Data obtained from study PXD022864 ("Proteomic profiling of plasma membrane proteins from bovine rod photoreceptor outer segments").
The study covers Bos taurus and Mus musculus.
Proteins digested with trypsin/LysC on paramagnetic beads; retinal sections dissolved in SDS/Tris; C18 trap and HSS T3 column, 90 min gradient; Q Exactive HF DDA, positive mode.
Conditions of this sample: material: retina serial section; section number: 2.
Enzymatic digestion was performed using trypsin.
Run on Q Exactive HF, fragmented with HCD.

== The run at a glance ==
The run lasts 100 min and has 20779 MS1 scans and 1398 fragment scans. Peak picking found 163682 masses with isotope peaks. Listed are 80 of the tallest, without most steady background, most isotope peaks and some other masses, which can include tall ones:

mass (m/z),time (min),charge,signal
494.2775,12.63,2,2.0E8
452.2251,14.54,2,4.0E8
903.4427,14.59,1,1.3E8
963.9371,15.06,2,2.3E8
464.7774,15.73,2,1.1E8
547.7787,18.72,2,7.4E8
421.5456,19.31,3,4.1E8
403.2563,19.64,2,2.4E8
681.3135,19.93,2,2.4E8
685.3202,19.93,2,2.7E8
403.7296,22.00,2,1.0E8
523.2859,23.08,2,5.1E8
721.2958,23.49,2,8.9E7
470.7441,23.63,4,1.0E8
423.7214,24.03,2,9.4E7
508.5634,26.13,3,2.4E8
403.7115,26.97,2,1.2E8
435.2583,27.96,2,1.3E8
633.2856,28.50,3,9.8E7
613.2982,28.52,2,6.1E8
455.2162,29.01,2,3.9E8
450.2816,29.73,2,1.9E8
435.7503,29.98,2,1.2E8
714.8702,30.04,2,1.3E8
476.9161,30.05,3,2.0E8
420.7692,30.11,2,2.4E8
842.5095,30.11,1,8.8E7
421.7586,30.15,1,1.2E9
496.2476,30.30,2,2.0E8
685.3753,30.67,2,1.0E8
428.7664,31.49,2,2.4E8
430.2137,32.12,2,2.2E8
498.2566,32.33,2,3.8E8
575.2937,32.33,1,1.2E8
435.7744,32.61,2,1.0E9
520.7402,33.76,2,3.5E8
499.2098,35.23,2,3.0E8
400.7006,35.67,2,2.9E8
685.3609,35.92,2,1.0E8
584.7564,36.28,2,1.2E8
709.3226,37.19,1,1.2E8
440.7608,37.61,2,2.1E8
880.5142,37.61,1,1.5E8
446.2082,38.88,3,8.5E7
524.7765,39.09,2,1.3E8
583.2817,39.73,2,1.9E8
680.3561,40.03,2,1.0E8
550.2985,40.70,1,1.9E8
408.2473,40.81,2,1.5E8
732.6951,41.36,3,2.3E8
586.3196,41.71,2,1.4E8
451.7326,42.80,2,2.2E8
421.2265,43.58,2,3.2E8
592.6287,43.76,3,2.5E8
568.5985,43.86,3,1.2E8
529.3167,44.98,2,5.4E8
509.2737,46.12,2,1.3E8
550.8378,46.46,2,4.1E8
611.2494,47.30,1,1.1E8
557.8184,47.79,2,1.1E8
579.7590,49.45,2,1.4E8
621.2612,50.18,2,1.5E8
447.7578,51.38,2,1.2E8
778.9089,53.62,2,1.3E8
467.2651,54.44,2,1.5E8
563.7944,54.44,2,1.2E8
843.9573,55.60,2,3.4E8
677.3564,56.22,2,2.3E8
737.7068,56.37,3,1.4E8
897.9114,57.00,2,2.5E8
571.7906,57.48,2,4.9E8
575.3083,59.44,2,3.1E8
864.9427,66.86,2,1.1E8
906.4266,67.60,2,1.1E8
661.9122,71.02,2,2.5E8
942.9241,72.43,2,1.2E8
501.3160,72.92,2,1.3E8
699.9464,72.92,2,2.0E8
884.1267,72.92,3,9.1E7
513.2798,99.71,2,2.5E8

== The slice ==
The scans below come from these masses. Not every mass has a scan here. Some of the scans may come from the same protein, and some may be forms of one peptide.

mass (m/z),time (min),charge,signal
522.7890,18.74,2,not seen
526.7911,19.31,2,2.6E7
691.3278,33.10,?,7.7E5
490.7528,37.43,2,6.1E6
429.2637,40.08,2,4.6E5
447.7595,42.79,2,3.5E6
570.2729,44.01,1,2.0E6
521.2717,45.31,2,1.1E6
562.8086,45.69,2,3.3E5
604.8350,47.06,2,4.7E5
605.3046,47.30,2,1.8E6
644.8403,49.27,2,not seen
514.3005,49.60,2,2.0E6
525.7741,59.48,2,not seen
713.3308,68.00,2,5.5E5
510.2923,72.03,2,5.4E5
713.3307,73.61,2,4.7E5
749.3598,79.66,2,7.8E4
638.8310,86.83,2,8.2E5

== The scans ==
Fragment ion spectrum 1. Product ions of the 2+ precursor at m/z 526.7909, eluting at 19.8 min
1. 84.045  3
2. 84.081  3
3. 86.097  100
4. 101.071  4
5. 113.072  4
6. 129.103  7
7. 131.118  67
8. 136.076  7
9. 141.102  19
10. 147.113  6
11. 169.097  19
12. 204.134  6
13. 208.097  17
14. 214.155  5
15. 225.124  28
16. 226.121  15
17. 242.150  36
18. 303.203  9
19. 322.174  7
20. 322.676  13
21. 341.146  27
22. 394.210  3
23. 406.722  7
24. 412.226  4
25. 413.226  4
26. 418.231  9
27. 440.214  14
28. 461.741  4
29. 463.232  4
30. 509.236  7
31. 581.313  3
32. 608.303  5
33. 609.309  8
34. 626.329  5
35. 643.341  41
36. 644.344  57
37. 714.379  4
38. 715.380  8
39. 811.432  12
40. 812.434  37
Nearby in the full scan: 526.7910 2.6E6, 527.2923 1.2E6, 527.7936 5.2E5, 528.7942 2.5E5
Possible sequences: {"LQPAPQDVGK": "very high, 99%"}
From: S-arrestin (Sag, P20443)
Marked peaks: imm. L/I (86.097), y6 (643.341), b2 (242.150), b2-NH3 (225.124), internal PQD (341.146), internal PA (169.097), internal PA-CO (141.102), internal PQDV (440.214), y8 (811.432), y3 (303.203), y4 (418.231), y1-H2O (129.103), internal PAPQD (509.236), y6^2+ (322.174), y2 (204.134), y1 (147.113), internal PAPQDV (608.303), a2 (214.155), imm. Q (101.071), y7 (714.379), internal QPAP (394.210), imm. K-NH3 (84.081), imm. Q-NH3 (84.045)

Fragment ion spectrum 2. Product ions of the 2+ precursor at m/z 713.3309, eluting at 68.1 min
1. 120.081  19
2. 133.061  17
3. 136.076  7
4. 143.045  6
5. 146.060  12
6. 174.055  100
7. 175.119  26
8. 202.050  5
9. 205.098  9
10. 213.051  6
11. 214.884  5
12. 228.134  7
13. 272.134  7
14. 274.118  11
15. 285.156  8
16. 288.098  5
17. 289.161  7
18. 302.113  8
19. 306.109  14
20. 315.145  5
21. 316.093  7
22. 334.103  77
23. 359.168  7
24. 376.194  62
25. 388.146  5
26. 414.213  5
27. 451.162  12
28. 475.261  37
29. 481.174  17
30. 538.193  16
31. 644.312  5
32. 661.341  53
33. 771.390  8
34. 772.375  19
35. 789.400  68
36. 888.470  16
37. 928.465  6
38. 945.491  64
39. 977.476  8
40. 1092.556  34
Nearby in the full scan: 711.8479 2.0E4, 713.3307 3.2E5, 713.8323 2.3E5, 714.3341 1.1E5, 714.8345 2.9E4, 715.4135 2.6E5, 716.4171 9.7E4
Possible sequences: {"DW(diox)FGVQWVSNR": "high, 90%"}
From: Rod outer segment membrane protein 1 (Rom1, P32958)
Marked peaks: b2 (334.103), y6 (789.400), y8 (945.491), y3 (376.194), y5 (661.341), y4 (475.261), y9 (1092.556), y1 (175.119), y6-NH3 (772.375), imm. F (120.081), b3 (481.174), b4 (538.193), y7 (888.470), a2 (306.109), internal FG (205.098), internal GVQ (285.156), y6-H2O (771.390), y2 (289.161), y3-NH3 (359.168), b2-H2O (316.093), internal VQ (228.134), y2-NH3 (272.134), y8-NH3 (928.465), y5-NH3 (644.312), internal QW (315.145), internal VQW (414.213)

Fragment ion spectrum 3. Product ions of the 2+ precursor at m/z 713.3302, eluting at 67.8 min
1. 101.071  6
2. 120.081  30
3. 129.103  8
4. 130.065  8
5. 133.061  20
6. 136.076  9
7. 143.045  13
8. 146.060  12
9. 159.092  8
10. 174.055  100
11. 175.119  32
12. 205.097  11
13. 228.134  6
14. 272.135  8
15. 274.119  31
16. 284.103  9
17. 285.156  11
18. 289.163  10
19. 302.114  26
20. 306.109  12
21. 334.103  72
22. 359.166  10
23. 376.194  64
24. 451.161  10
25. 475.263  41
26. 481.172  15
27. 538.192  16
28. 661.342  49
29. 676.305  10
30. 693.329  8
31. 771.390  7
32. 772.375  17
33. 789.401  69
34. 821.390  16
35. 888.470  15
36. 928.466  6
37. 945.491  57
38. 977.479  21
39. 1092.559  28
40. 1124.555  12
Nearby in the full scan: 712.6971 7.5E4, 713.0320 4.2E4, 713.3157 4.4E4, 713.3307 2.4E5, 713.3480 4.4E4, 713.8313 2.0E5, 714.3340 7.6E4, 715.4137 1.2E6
The same precursor as scan 2 and at about the same time. Recurring here: that scan's y2, y3, y4, y5, y6, y7, y8 and y9.
Possible sequences: {"DW(diox)FGVQWVSNR": "high, 85%", "none of these": "very low, 15%"}
From: Rod outer segment membrane protein 1 (Rom1, P32958)
Marked peaks: b2 (334.103), y6 (789.401), y3 (376.194), y8 (945.491), y5 (661.342), y4 (475.263), y1 (175.119), imm. F (120.081), y9 (1092.559), y6-NH3 (772.375), b4 (538.192), b3 (481.172), y7 (888.470), a2 (306.109), internal GVQ (285.156), internal FG (205.097), y3-NH3 (359.166), y2 (289.163), imm. W (159.092), y2-NH3 (272.135), y6-H2O (771.390), imm. Q (101.071), y8-NH3 (928.466), internal VQ (228.134)

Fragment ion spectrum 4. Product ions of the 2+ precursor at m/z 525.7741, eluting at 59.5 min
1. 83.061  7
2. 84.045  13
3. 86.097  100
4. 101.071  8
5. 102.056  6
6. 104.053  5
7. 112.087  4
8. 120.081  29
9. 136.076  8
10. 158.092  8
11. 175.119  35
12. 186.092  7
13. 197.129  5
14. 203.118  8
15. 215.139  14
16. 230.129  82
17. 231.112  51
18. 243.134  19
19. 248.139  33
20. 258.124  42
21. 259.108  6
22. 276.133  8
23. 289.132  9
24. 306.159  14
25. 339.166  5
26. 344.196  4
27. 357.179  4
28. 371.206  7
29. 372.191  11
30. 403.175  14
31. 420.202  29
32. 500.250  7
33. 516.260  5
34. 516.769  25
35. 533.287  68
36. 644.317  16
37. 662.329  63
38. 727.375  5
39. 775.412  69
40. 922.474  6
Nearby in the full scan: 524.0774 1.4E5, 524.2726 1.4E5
Possible sequences: {"QFLLC(cam)QNK": "low, 55%", "none of these": "low, 45%"}
Marked peaks: imm. L/I (86.097), y6 (775.412), b5 (662.329), b2-H2O (258.124), a2 (248.139), imm. F (120.081), p-H2O^2+ (516.769), b5-H2O (644.317), imm. Q-NH3 (84.045), b3-NH3 (372.191), b2 (276.133), a1 (101.071), b3-H2O (371.206), y7 (922.474), b2-NH3 (259.108)

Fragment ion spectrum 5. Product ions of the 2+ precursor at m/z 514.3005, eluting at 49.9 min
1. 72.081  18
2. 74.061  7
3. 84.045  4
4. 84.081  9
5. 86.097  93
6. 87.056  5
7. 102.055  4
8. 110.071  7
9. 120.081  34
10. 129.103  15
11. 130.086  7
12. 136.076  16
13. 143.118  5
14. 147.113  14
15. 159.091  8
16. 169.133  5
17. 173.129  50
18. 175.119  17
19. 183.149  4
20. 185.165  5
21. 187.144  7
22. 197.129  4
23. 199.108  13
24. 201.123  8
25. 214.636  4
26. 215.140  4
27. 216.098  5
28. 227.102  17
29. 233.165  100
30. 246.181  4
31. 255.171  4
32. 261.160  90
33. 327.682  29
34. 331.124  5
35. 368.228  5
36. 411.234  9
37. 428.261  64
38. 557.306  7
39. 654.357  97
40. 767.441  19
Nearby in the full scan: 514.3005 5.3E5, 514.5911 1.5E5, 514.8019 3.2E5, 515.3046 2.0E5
Possible sequences: {"IFLPEPVGR": "very high, 99%"}
From: Basigin (Bsg, P18572)
Marked peaks: a2 (233.165), y6 (654.357), imm. L/I (86.097), b2 (261.160), y4 (428.261), imm. F (120.081), y6^2+ (327.682), y7 (767.441), imm. V (72.081), internal PE (227.102), y1 (175.119), internal PE-CO (199.108), y4-NH3 (411.234), y5 (557.306), internal PV-CO (169.133), internal PV (197.129), imm. E-H2O (84.045), y4^2+ (214.636), imm. E (102.055)

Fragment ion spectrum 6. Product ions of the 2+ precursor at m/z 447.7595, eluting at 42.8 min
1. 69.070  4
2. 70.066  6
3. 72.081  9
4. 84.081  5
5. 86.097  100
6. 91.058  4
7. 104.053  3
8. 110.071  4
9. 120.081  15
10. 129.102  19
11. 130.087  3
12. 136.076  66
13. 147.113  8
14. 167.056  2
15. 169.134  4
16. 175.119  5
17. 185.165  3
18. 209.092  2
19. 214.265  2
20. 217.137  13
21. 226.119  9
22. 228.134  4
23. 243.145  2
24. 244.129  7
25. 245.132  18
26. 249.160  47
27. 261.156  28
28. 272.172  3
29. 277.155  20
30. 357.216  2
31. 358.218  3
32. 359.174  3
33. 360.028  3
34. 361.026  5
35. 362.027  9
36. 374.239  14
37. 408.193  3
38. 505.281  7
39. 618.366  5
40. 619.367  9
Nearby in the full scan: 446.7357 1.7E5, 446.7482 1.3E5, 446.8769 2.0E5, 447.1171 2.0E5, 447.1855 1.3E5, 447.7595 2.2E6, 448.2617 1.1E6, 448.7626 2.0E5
Possible sequences: {"IYIMLNK": "very high, 99%"}
From: Rhodopsin (Rho, P15409)
Marked peaks: imm. L/I (86.097), imm. Y (136.076), a2 (249.160), y2 (261.156), b2 (277.155), y1-H2O (129.102), internal IM (245.132), y3 (374.239), internal IM-CO (217.137), y1 (147.113), y4 (505.281), y2-NH3 (244.129), imm. K-NH3 (84.081), y5 (618.366), internal LN (228.134), y1-NH3 (130.087), internal YIM (408.193), internal IML (358.218), internal MLN (359.174), imm. M (104.053), y2-H2O (243.145), y3-NH3 (357.216)

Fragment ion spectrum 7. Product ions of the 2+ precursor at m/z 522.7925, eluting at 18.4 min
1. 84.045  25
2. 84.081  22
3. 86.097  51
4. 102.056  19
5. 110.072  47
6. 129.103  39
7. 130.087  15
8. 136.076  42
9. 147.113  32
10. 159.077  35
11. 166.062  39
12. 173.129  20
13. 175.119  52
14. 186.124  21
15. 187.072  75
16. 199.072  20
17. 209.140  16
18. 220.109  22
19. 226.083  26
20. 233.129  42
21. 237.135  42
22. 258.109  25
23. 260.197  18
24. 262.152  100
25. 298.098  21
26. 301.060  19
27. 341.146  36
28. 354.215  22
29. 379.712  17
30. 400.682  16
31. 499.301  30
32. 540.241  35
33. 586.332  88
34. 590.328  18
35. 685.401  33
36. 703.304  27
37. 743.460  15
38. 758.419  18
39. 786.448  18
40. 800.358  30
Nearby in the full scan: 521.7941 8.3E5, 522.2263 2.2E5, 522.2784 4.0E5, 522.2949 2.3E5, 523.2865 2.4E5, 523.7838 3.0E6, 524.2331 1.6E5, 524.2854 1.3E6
Possible sequences: {"SVALSSGLPGR via the M+1 peak": "very low, 35%", "none of these": "moderate, 65%"}
From: GRIP and coiled-coil domain-containing protein 1 (Gcc1, Q9D4H2), if the peptide is right
Marked peaks: y6 (586.332), y1 (175.119), imm. L/I (86.097), y5 (499.301), y8 (786.448)

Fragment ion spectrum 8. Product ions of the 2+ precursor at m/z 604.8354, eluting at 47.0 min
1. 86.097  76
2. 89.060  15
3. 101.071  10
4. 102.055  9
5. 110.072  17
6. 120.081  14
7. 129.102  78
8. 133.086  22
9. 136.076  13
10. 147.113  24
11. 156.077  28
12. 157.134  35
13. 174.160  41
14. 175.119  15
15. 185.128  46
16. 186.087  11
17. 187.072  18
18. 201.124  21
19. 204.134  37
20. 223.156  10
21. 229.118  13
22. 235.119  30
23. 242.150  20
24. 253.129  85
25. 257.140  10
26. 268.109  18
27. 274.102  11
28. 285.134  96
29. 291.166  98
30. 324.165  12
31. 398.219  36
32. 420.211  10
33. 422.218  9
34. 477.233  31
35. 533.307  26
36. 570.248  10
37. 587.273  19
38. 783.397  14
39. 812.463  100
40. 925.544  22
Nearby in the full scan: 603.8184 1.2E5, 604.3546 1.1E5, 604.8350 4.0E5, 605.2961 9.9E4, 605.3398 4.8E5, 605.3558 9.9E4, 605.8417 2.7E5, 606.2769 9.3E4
Possible sequences: {"ALLQTASSLAPH": "moderate, 80%", "none of these": "very low, 20%"}
From: Tetratricopeptide repeat protein 8 (Ttc8, Q8VD72), if the peptide is right
Marked peaks: y2 (253.129), imm. L/I (86.097), b2 (185.128), a2 (157.134), y2-H2O (235.119), y1 (156.077), imm. H (110.072), y8 (783.397), y3 (324.165), imm. Q (101.071)

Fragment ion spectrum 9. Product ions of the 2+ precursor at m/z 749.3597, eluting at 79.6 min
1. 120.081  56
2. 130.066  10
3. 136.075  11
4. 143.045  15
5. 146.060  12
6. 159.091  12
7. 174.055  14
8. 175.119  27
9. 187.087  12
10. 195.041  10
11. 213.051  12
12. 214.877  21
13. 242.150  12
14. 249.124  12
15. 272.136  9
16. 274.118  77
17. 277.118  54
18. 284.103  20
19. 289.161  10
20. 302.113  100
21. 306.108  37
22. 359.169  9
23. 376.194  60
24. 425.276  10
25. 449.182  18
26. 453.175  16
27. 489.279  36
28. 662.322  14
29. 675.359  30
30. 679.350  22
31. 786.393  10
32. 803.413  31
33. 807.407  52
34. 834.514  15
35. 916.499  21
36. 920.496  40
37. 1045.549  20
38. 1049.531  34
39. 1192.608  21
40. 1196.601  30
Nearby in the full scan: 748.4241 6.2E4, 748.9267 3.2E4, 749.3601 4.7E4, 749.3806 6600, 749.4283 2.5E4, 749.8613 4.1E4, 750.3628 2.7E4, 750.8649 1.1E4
Possible sequences: {"DWFEIQW(kyn)ISNR": "moderate, 75%", "DW(kyn)FEIQWISNR": "very low, 10%", "none of these": "very low, 15%"}
The fragments leave the site open.
From: Peripherin-2 (Prph2, P15499)
Marked peaks (best match): b2 (302.113), a2 (274.118), y3 (376.194), imm. F (120.081), internal FE (277.118), y6 (807.407), y7 (920.496), y4 (489.279), y8 (1049.531), y9 (1196.601), y1 (175.119), y5 (679.350), b2-H2O (284.103), b3 (449.182), y5-NH3 (662.322), internal FE-CO (249.124), internal IQ (242.150), imm. W (159.091), y2 (289.161), y3-NH3 (359.169), y2-NH3 (272.136)

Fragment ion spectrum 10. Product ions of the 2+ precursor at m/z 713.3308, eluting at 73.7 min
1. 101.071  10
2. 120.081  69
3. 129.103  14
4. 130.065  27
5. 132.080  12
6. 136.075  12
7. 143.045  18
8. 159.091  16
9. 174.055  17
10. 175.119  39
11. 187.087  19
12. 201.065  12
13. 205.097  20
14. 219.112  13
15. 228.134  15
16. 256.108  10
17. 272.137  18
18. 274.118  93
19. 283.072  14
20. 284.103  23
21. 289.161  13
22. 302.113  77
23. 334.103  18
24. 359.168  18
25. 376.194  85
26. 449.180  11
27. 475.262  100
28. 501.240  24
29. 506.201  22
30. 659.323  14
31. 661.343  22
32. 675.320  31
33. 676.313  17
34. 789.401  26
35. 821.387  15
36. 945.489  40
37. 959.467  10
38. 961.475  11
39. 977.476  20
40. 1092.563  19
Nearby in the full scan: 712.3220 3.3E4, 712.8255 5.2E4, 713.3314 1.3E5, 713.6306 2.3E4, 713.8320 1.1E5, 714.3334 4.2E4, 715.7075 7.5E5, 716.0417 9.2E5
Possible sequences: {"DWFGVQW(diox)VSNR": "very low, 30%", "DW(diox)FGVQWVSNR": "very low, 5%", "none of these": "moderate, 65%"}
The fragments leave the site open.
From: Rod outer segment membrane protein 1 (Rom1, P32958), if the peptide is right
Marked peaks (best match): y4 (475.262), a2 (274.118), y3 (376.194), b2 (302.113), imm. F (120.081), y1 (175.119), y5-H2O (675.320), b2-H2O (284.103), b4 (506.201), internal FG (205.097), y8 (977.476), y2-NH3 (272.137), y3-NH3 (359.168), imm. W (159.091), internal VQ (228.134), y6 (821.387), y2 (289.161), b3 (449.180), imm. Q (101.071), y8-H2O (959.467)

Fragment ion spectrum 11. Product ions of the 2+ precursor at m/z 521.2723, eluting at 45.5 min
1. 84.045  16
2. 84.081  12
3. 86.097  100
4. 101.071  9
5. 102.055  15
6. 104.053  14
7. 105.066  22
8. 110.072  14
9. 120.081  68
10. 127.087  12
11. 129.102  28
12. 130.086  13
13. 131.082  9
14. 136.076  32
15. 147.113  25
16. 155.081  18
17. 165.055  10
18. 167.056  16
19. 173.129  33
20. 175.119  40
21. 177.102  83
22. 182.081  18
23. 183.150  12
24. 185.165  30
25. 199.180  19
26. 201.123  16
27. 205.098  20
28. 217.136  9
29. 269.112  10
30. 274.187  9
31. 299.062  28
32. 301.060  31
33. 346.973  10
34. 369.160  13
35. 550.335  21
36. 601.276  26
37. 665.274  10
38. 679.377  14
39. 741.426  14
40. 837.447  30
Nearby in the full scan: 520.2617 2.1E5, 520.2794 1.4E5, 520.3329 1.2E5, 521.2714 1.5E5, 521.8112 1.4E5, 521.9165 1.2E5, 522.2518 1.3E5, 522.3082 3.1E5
Possible sequences: {"GFGTEYLVR": "very high, 99%"}
From: Retinal-specific phospholipid-transporting ATPase ABCA4 (Abca4, O35600)
Marked peaks: imm. L/I (86.097), a2 (177.102), imm. F (120.081), y1 (175.119), imm. Y (136.076), y7 (837.447), y4 (550.335), b2 (205.098), imm. E-H2O (84.045), imm. E (102.055), y5 (679.377), y2 (274.187)

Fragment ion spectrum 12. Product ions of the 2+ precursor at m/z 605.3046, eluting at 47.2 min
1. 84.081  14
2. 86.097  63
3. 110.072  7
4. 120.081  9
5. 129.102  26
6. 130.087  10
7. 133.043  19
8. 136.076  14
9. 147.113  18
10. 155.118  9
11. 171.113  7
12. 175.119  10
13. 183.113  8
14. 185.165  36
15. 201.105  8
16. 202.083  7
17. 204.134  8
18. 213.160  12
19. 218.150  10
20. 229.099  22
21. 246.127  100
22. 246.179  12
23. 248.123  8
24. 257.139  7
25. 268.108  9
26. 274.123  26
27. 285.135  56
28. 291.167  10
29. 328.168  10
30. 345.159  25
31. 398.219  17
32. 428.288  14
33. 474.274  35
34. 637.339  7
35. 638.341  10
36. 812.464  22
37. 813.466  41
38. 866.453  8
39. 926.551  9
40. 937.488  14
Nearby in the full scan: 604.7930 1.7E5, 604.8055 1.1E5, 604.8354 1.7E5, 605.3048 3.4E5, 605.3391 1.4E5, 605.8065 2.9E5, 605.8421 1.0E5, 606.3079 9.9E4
Possible sequences: {"C(cam)LAVEYPMVK": "very high, 99%"}
From: Phosducin (Pdc, Q9QW08)
Marked peaks: a2 (246.127), imm. L/I (86.097), y4 (474.274), b2 (274.123), y1-H2O (129.102), b3 (345.159), internal PM (229.099), a1 (133.043), y1 (147.113), imm. K-NH3 (84.081), imm. Y (136.076), y2 (246.179), internal PMV (328.168), y1-NH3 (130.087), internal PM-CO (201.105), internal AV (171.113), y5 (637.339)

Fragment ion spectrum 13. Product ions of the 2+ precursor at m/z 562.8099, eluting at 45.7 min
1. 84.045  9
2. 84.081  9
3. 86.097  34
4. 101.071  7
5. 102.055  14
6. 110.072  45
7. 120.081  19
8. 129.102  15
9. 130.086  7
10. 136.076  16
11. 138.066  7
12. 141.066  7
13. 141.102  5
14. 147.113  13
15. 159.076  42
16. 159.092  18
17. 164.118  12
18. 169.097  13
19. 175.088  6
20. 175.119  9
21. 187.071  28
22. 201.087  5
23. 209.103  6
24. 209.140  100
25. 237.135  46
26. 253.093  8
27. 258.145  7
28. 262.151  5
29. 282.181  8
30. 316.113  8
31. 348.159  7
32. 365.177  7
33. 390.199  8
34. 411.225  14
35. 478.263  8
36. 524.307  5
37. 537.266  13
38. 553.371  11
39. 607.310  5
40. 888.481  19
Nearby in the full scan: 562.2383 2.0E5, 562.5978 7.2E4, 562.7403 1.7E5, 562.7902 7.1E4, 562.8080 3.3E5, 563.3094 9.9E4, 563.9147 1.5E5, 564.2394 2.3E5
Possible sequences: {"HVPALELW(diox)K": "high, 90%"}
From: Rhodopsin kinase GRK1 (Grk1, Q9WVL4)
Marked peaks: a2 (209.140), b2 (237.135), imm. H (110.072), imm. L/I (86.097), y7 (888.481), imm. W (159.092), y1-H2O (129.102), imm. E (102.055), internal PALE (411.225), internal PA (169.097), y1 (147.113), imm. K-NH3 (84.081), imm. E-H2O (84.045), y3 (478.263), internal PAL (282.181), y1-NH3 (130.086), y2 (365.177), y2-NH3 (348.159), internal PA-CO (141.102), internal PALEL (524.307), y4 (607.310)

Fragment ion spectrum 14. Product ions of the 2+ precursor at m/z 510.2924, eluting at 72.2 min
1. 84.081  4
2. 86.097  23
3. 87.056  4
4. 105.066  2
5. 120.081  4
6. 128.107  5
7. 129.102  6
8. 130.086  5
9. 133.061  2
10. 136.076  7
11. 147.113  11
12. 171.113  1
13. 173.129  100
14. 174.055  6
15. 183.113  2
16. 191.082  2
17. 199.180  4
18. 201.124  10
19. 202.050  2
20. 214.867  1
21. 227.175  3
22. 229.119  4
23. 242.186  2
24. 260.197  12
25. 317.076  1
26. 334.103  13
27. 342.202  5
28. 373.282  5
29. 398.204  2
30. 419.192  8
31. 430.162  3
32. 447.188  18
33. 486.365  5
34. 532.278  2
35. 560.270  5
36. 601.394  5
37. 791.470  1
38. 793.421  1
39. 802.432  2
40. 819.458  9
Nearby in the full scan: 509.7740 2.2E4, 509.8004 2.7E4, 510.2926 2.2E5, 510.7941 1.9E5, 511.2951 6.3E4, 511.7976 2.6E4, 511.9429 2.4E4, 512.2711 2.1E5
Possible sequences: {"SIW(diox)DLLLK": "high, 85%", "none of these": "very low, 15%"}
From: Retinal-specific phospholipid-transporting ATPase ABCA4 (Abca4, O35600) (or a close relative)
Marked peaks: a2 (173.129), imm. L/I (86.097), internal IW(diox)D (447.188), internal W(diox)D (334.103), y2 (260.197), y1 (147.113), b2 (201.124), y6 (819.458), b3 (419.192), y1-H2O (129.102), y3 (373.282), y1-NH3 (130.086), internal IW(diox)DL (560.270), y4 (486.365), internal DLL (342.202), y5 (601.394), imm. K-NH3 (84.081), internal LL-CO (199.180), internal DL (229.119), internal LL (227.175), y2-H2O (242.186), y6-NH3 (802.432), b2-H2O (183.113)

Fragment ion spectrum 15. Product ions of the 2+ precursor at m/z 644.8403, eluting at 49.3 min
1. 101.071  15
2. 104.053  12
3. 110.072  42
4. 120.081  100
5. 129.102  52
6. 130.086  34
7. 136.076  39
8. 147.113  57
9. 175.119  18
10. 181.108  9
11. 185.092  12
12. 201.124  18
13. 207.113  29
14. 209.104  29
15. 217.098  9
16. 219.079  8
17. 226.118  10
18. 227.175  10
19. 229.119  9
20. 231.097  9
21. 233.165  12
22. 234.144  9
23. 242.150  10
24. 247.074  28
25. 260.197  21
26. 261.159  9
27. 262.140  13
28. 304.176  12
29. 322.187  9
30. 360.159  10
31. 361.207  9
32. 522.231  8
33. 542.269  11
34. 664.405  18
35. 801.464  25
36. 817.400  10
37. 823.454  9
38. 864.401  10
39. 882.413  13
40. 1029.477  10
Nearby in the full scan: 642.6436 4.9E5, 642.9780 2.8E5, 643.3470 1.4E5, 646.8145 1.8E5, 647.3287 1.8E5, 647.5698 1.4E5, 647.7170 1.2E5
Possible sequences: {"MDLQHGSLFLK": "very high, 99%"}
From: L-lactate dehydrogenase A chain (Ldha, P06151)
Marked peaks: imm. F (120.081), y1 (147.113), y1-H2O (129.102), imm. H (110.072), y1-NH3 (130.086), b2 (247.074), y7 (801.464), y2 (260.197), internal SL (201.124), y6 (664.405), imm. Q (101.071), b8 (882.413), internal LF-CO (233.165), imm. M (104.053), b3 (360.159), internal LQ (242.150), b9 (1029.477), b8-H2O (864.401), internal LF (261.159), internal DL (229.119), a2 (219.079)

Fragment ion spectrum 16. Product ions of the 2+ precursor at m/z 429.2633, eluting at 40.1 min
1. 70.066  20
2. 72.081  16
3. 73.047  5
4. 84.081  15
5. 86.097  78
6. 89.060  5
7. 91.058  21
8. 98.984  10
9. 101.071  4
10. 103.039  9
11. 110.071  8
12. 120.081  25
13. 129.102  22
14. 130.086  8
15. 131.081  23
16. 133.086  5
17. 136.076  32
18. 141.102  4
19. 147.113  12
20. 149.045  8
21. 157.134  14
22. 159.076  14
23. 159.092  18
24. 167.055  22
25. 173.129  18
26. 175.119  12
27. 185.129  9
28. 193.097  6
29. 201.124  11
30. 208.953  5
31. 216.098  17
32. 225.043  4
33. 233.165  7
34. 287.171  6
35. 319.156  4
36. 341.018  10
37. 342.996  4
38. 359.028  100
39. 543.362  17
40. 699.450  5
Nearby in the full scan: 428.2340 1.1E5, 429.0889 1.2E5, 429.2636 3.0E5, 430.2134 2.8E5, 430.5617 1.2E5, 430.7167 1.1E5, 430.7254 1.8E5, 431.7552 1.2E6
Possible sequences: {"SAGVLAALR": "low, 60%", "none of these": "low, 40%"}
From: 3'(2'),5'-bisphosphate nucleotidase 1 (Bpnt1, Q9Z0S1), if the peptide is right
Marked peaks: imm. L/I (86.097), a2 (131.081), b3 (216.098), y5 (543.362), imm. V (72.081), b2 (159.076), y1 (175.119), y7 (699.450)

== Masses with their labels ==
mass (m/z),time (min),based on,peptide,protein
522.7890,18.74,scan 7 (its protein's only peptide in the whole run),SVALSSGLPGR via the M+1 peak (only a guess),"Gcc1, if the peptide is right (rests on one peptide)"
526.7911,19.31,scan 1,LQPAPQDVGK,Sag
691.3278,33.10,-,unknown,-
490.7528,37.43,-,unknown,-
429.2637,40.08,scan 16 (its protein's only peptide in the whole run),SAGVLAALR (uncertain),"Bpnt1, if the peptide is right (rests on one peptide)"
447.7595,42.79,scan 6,IYIMLNK,Rho
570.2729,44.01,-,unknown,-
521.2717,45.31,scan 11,GFGTEYLVR,Abca4
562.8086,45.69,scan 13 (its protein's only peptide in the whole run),HVPALELW(diox)K,Grk1 (rests on one peptide)
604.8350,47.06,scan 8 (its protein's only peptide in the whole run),ALLQTASSLAPH (uncertain),"Ttc8, if the peptide is right (rests on one peptide)"
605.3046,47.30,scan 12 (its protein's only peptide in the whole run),C(cam)LAVEYPMVK,Pdc (rests on one peptide)
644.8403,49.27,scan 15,MDLQHGSLFLK,Ldha
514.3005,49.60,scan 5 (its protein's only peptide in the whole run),IFLPEPVGR,Bsg (rests on one peptide)
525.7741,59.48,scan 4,QFLLC(cam)QNK (uncertain),-
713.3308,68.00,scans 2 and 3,DW(diox)FGVQWVSNR,Rom1
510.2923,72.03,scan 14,SIW(diox)DLLLK,Abca4 (or a close relative)
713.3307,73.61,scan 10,DWFGVQW(diox)VSNR (only a guess),"Rom1, if the peptide is right"
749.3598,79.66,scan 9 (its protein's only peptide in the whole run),DWFEIQW(kyn)ISNR (site uncertain),Prph2 (rests on one peptide)
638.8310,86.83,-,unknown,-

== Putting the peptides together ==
- Scans 11 and 14: 2 peptides of Retinal-specific phospholipid-transporting ATPase ABCA4 (Abca4, O35600). These scans cover residues 803-811 and 1099-1106 of its 2310 residues. 1 of the peptides could also come from a close relative.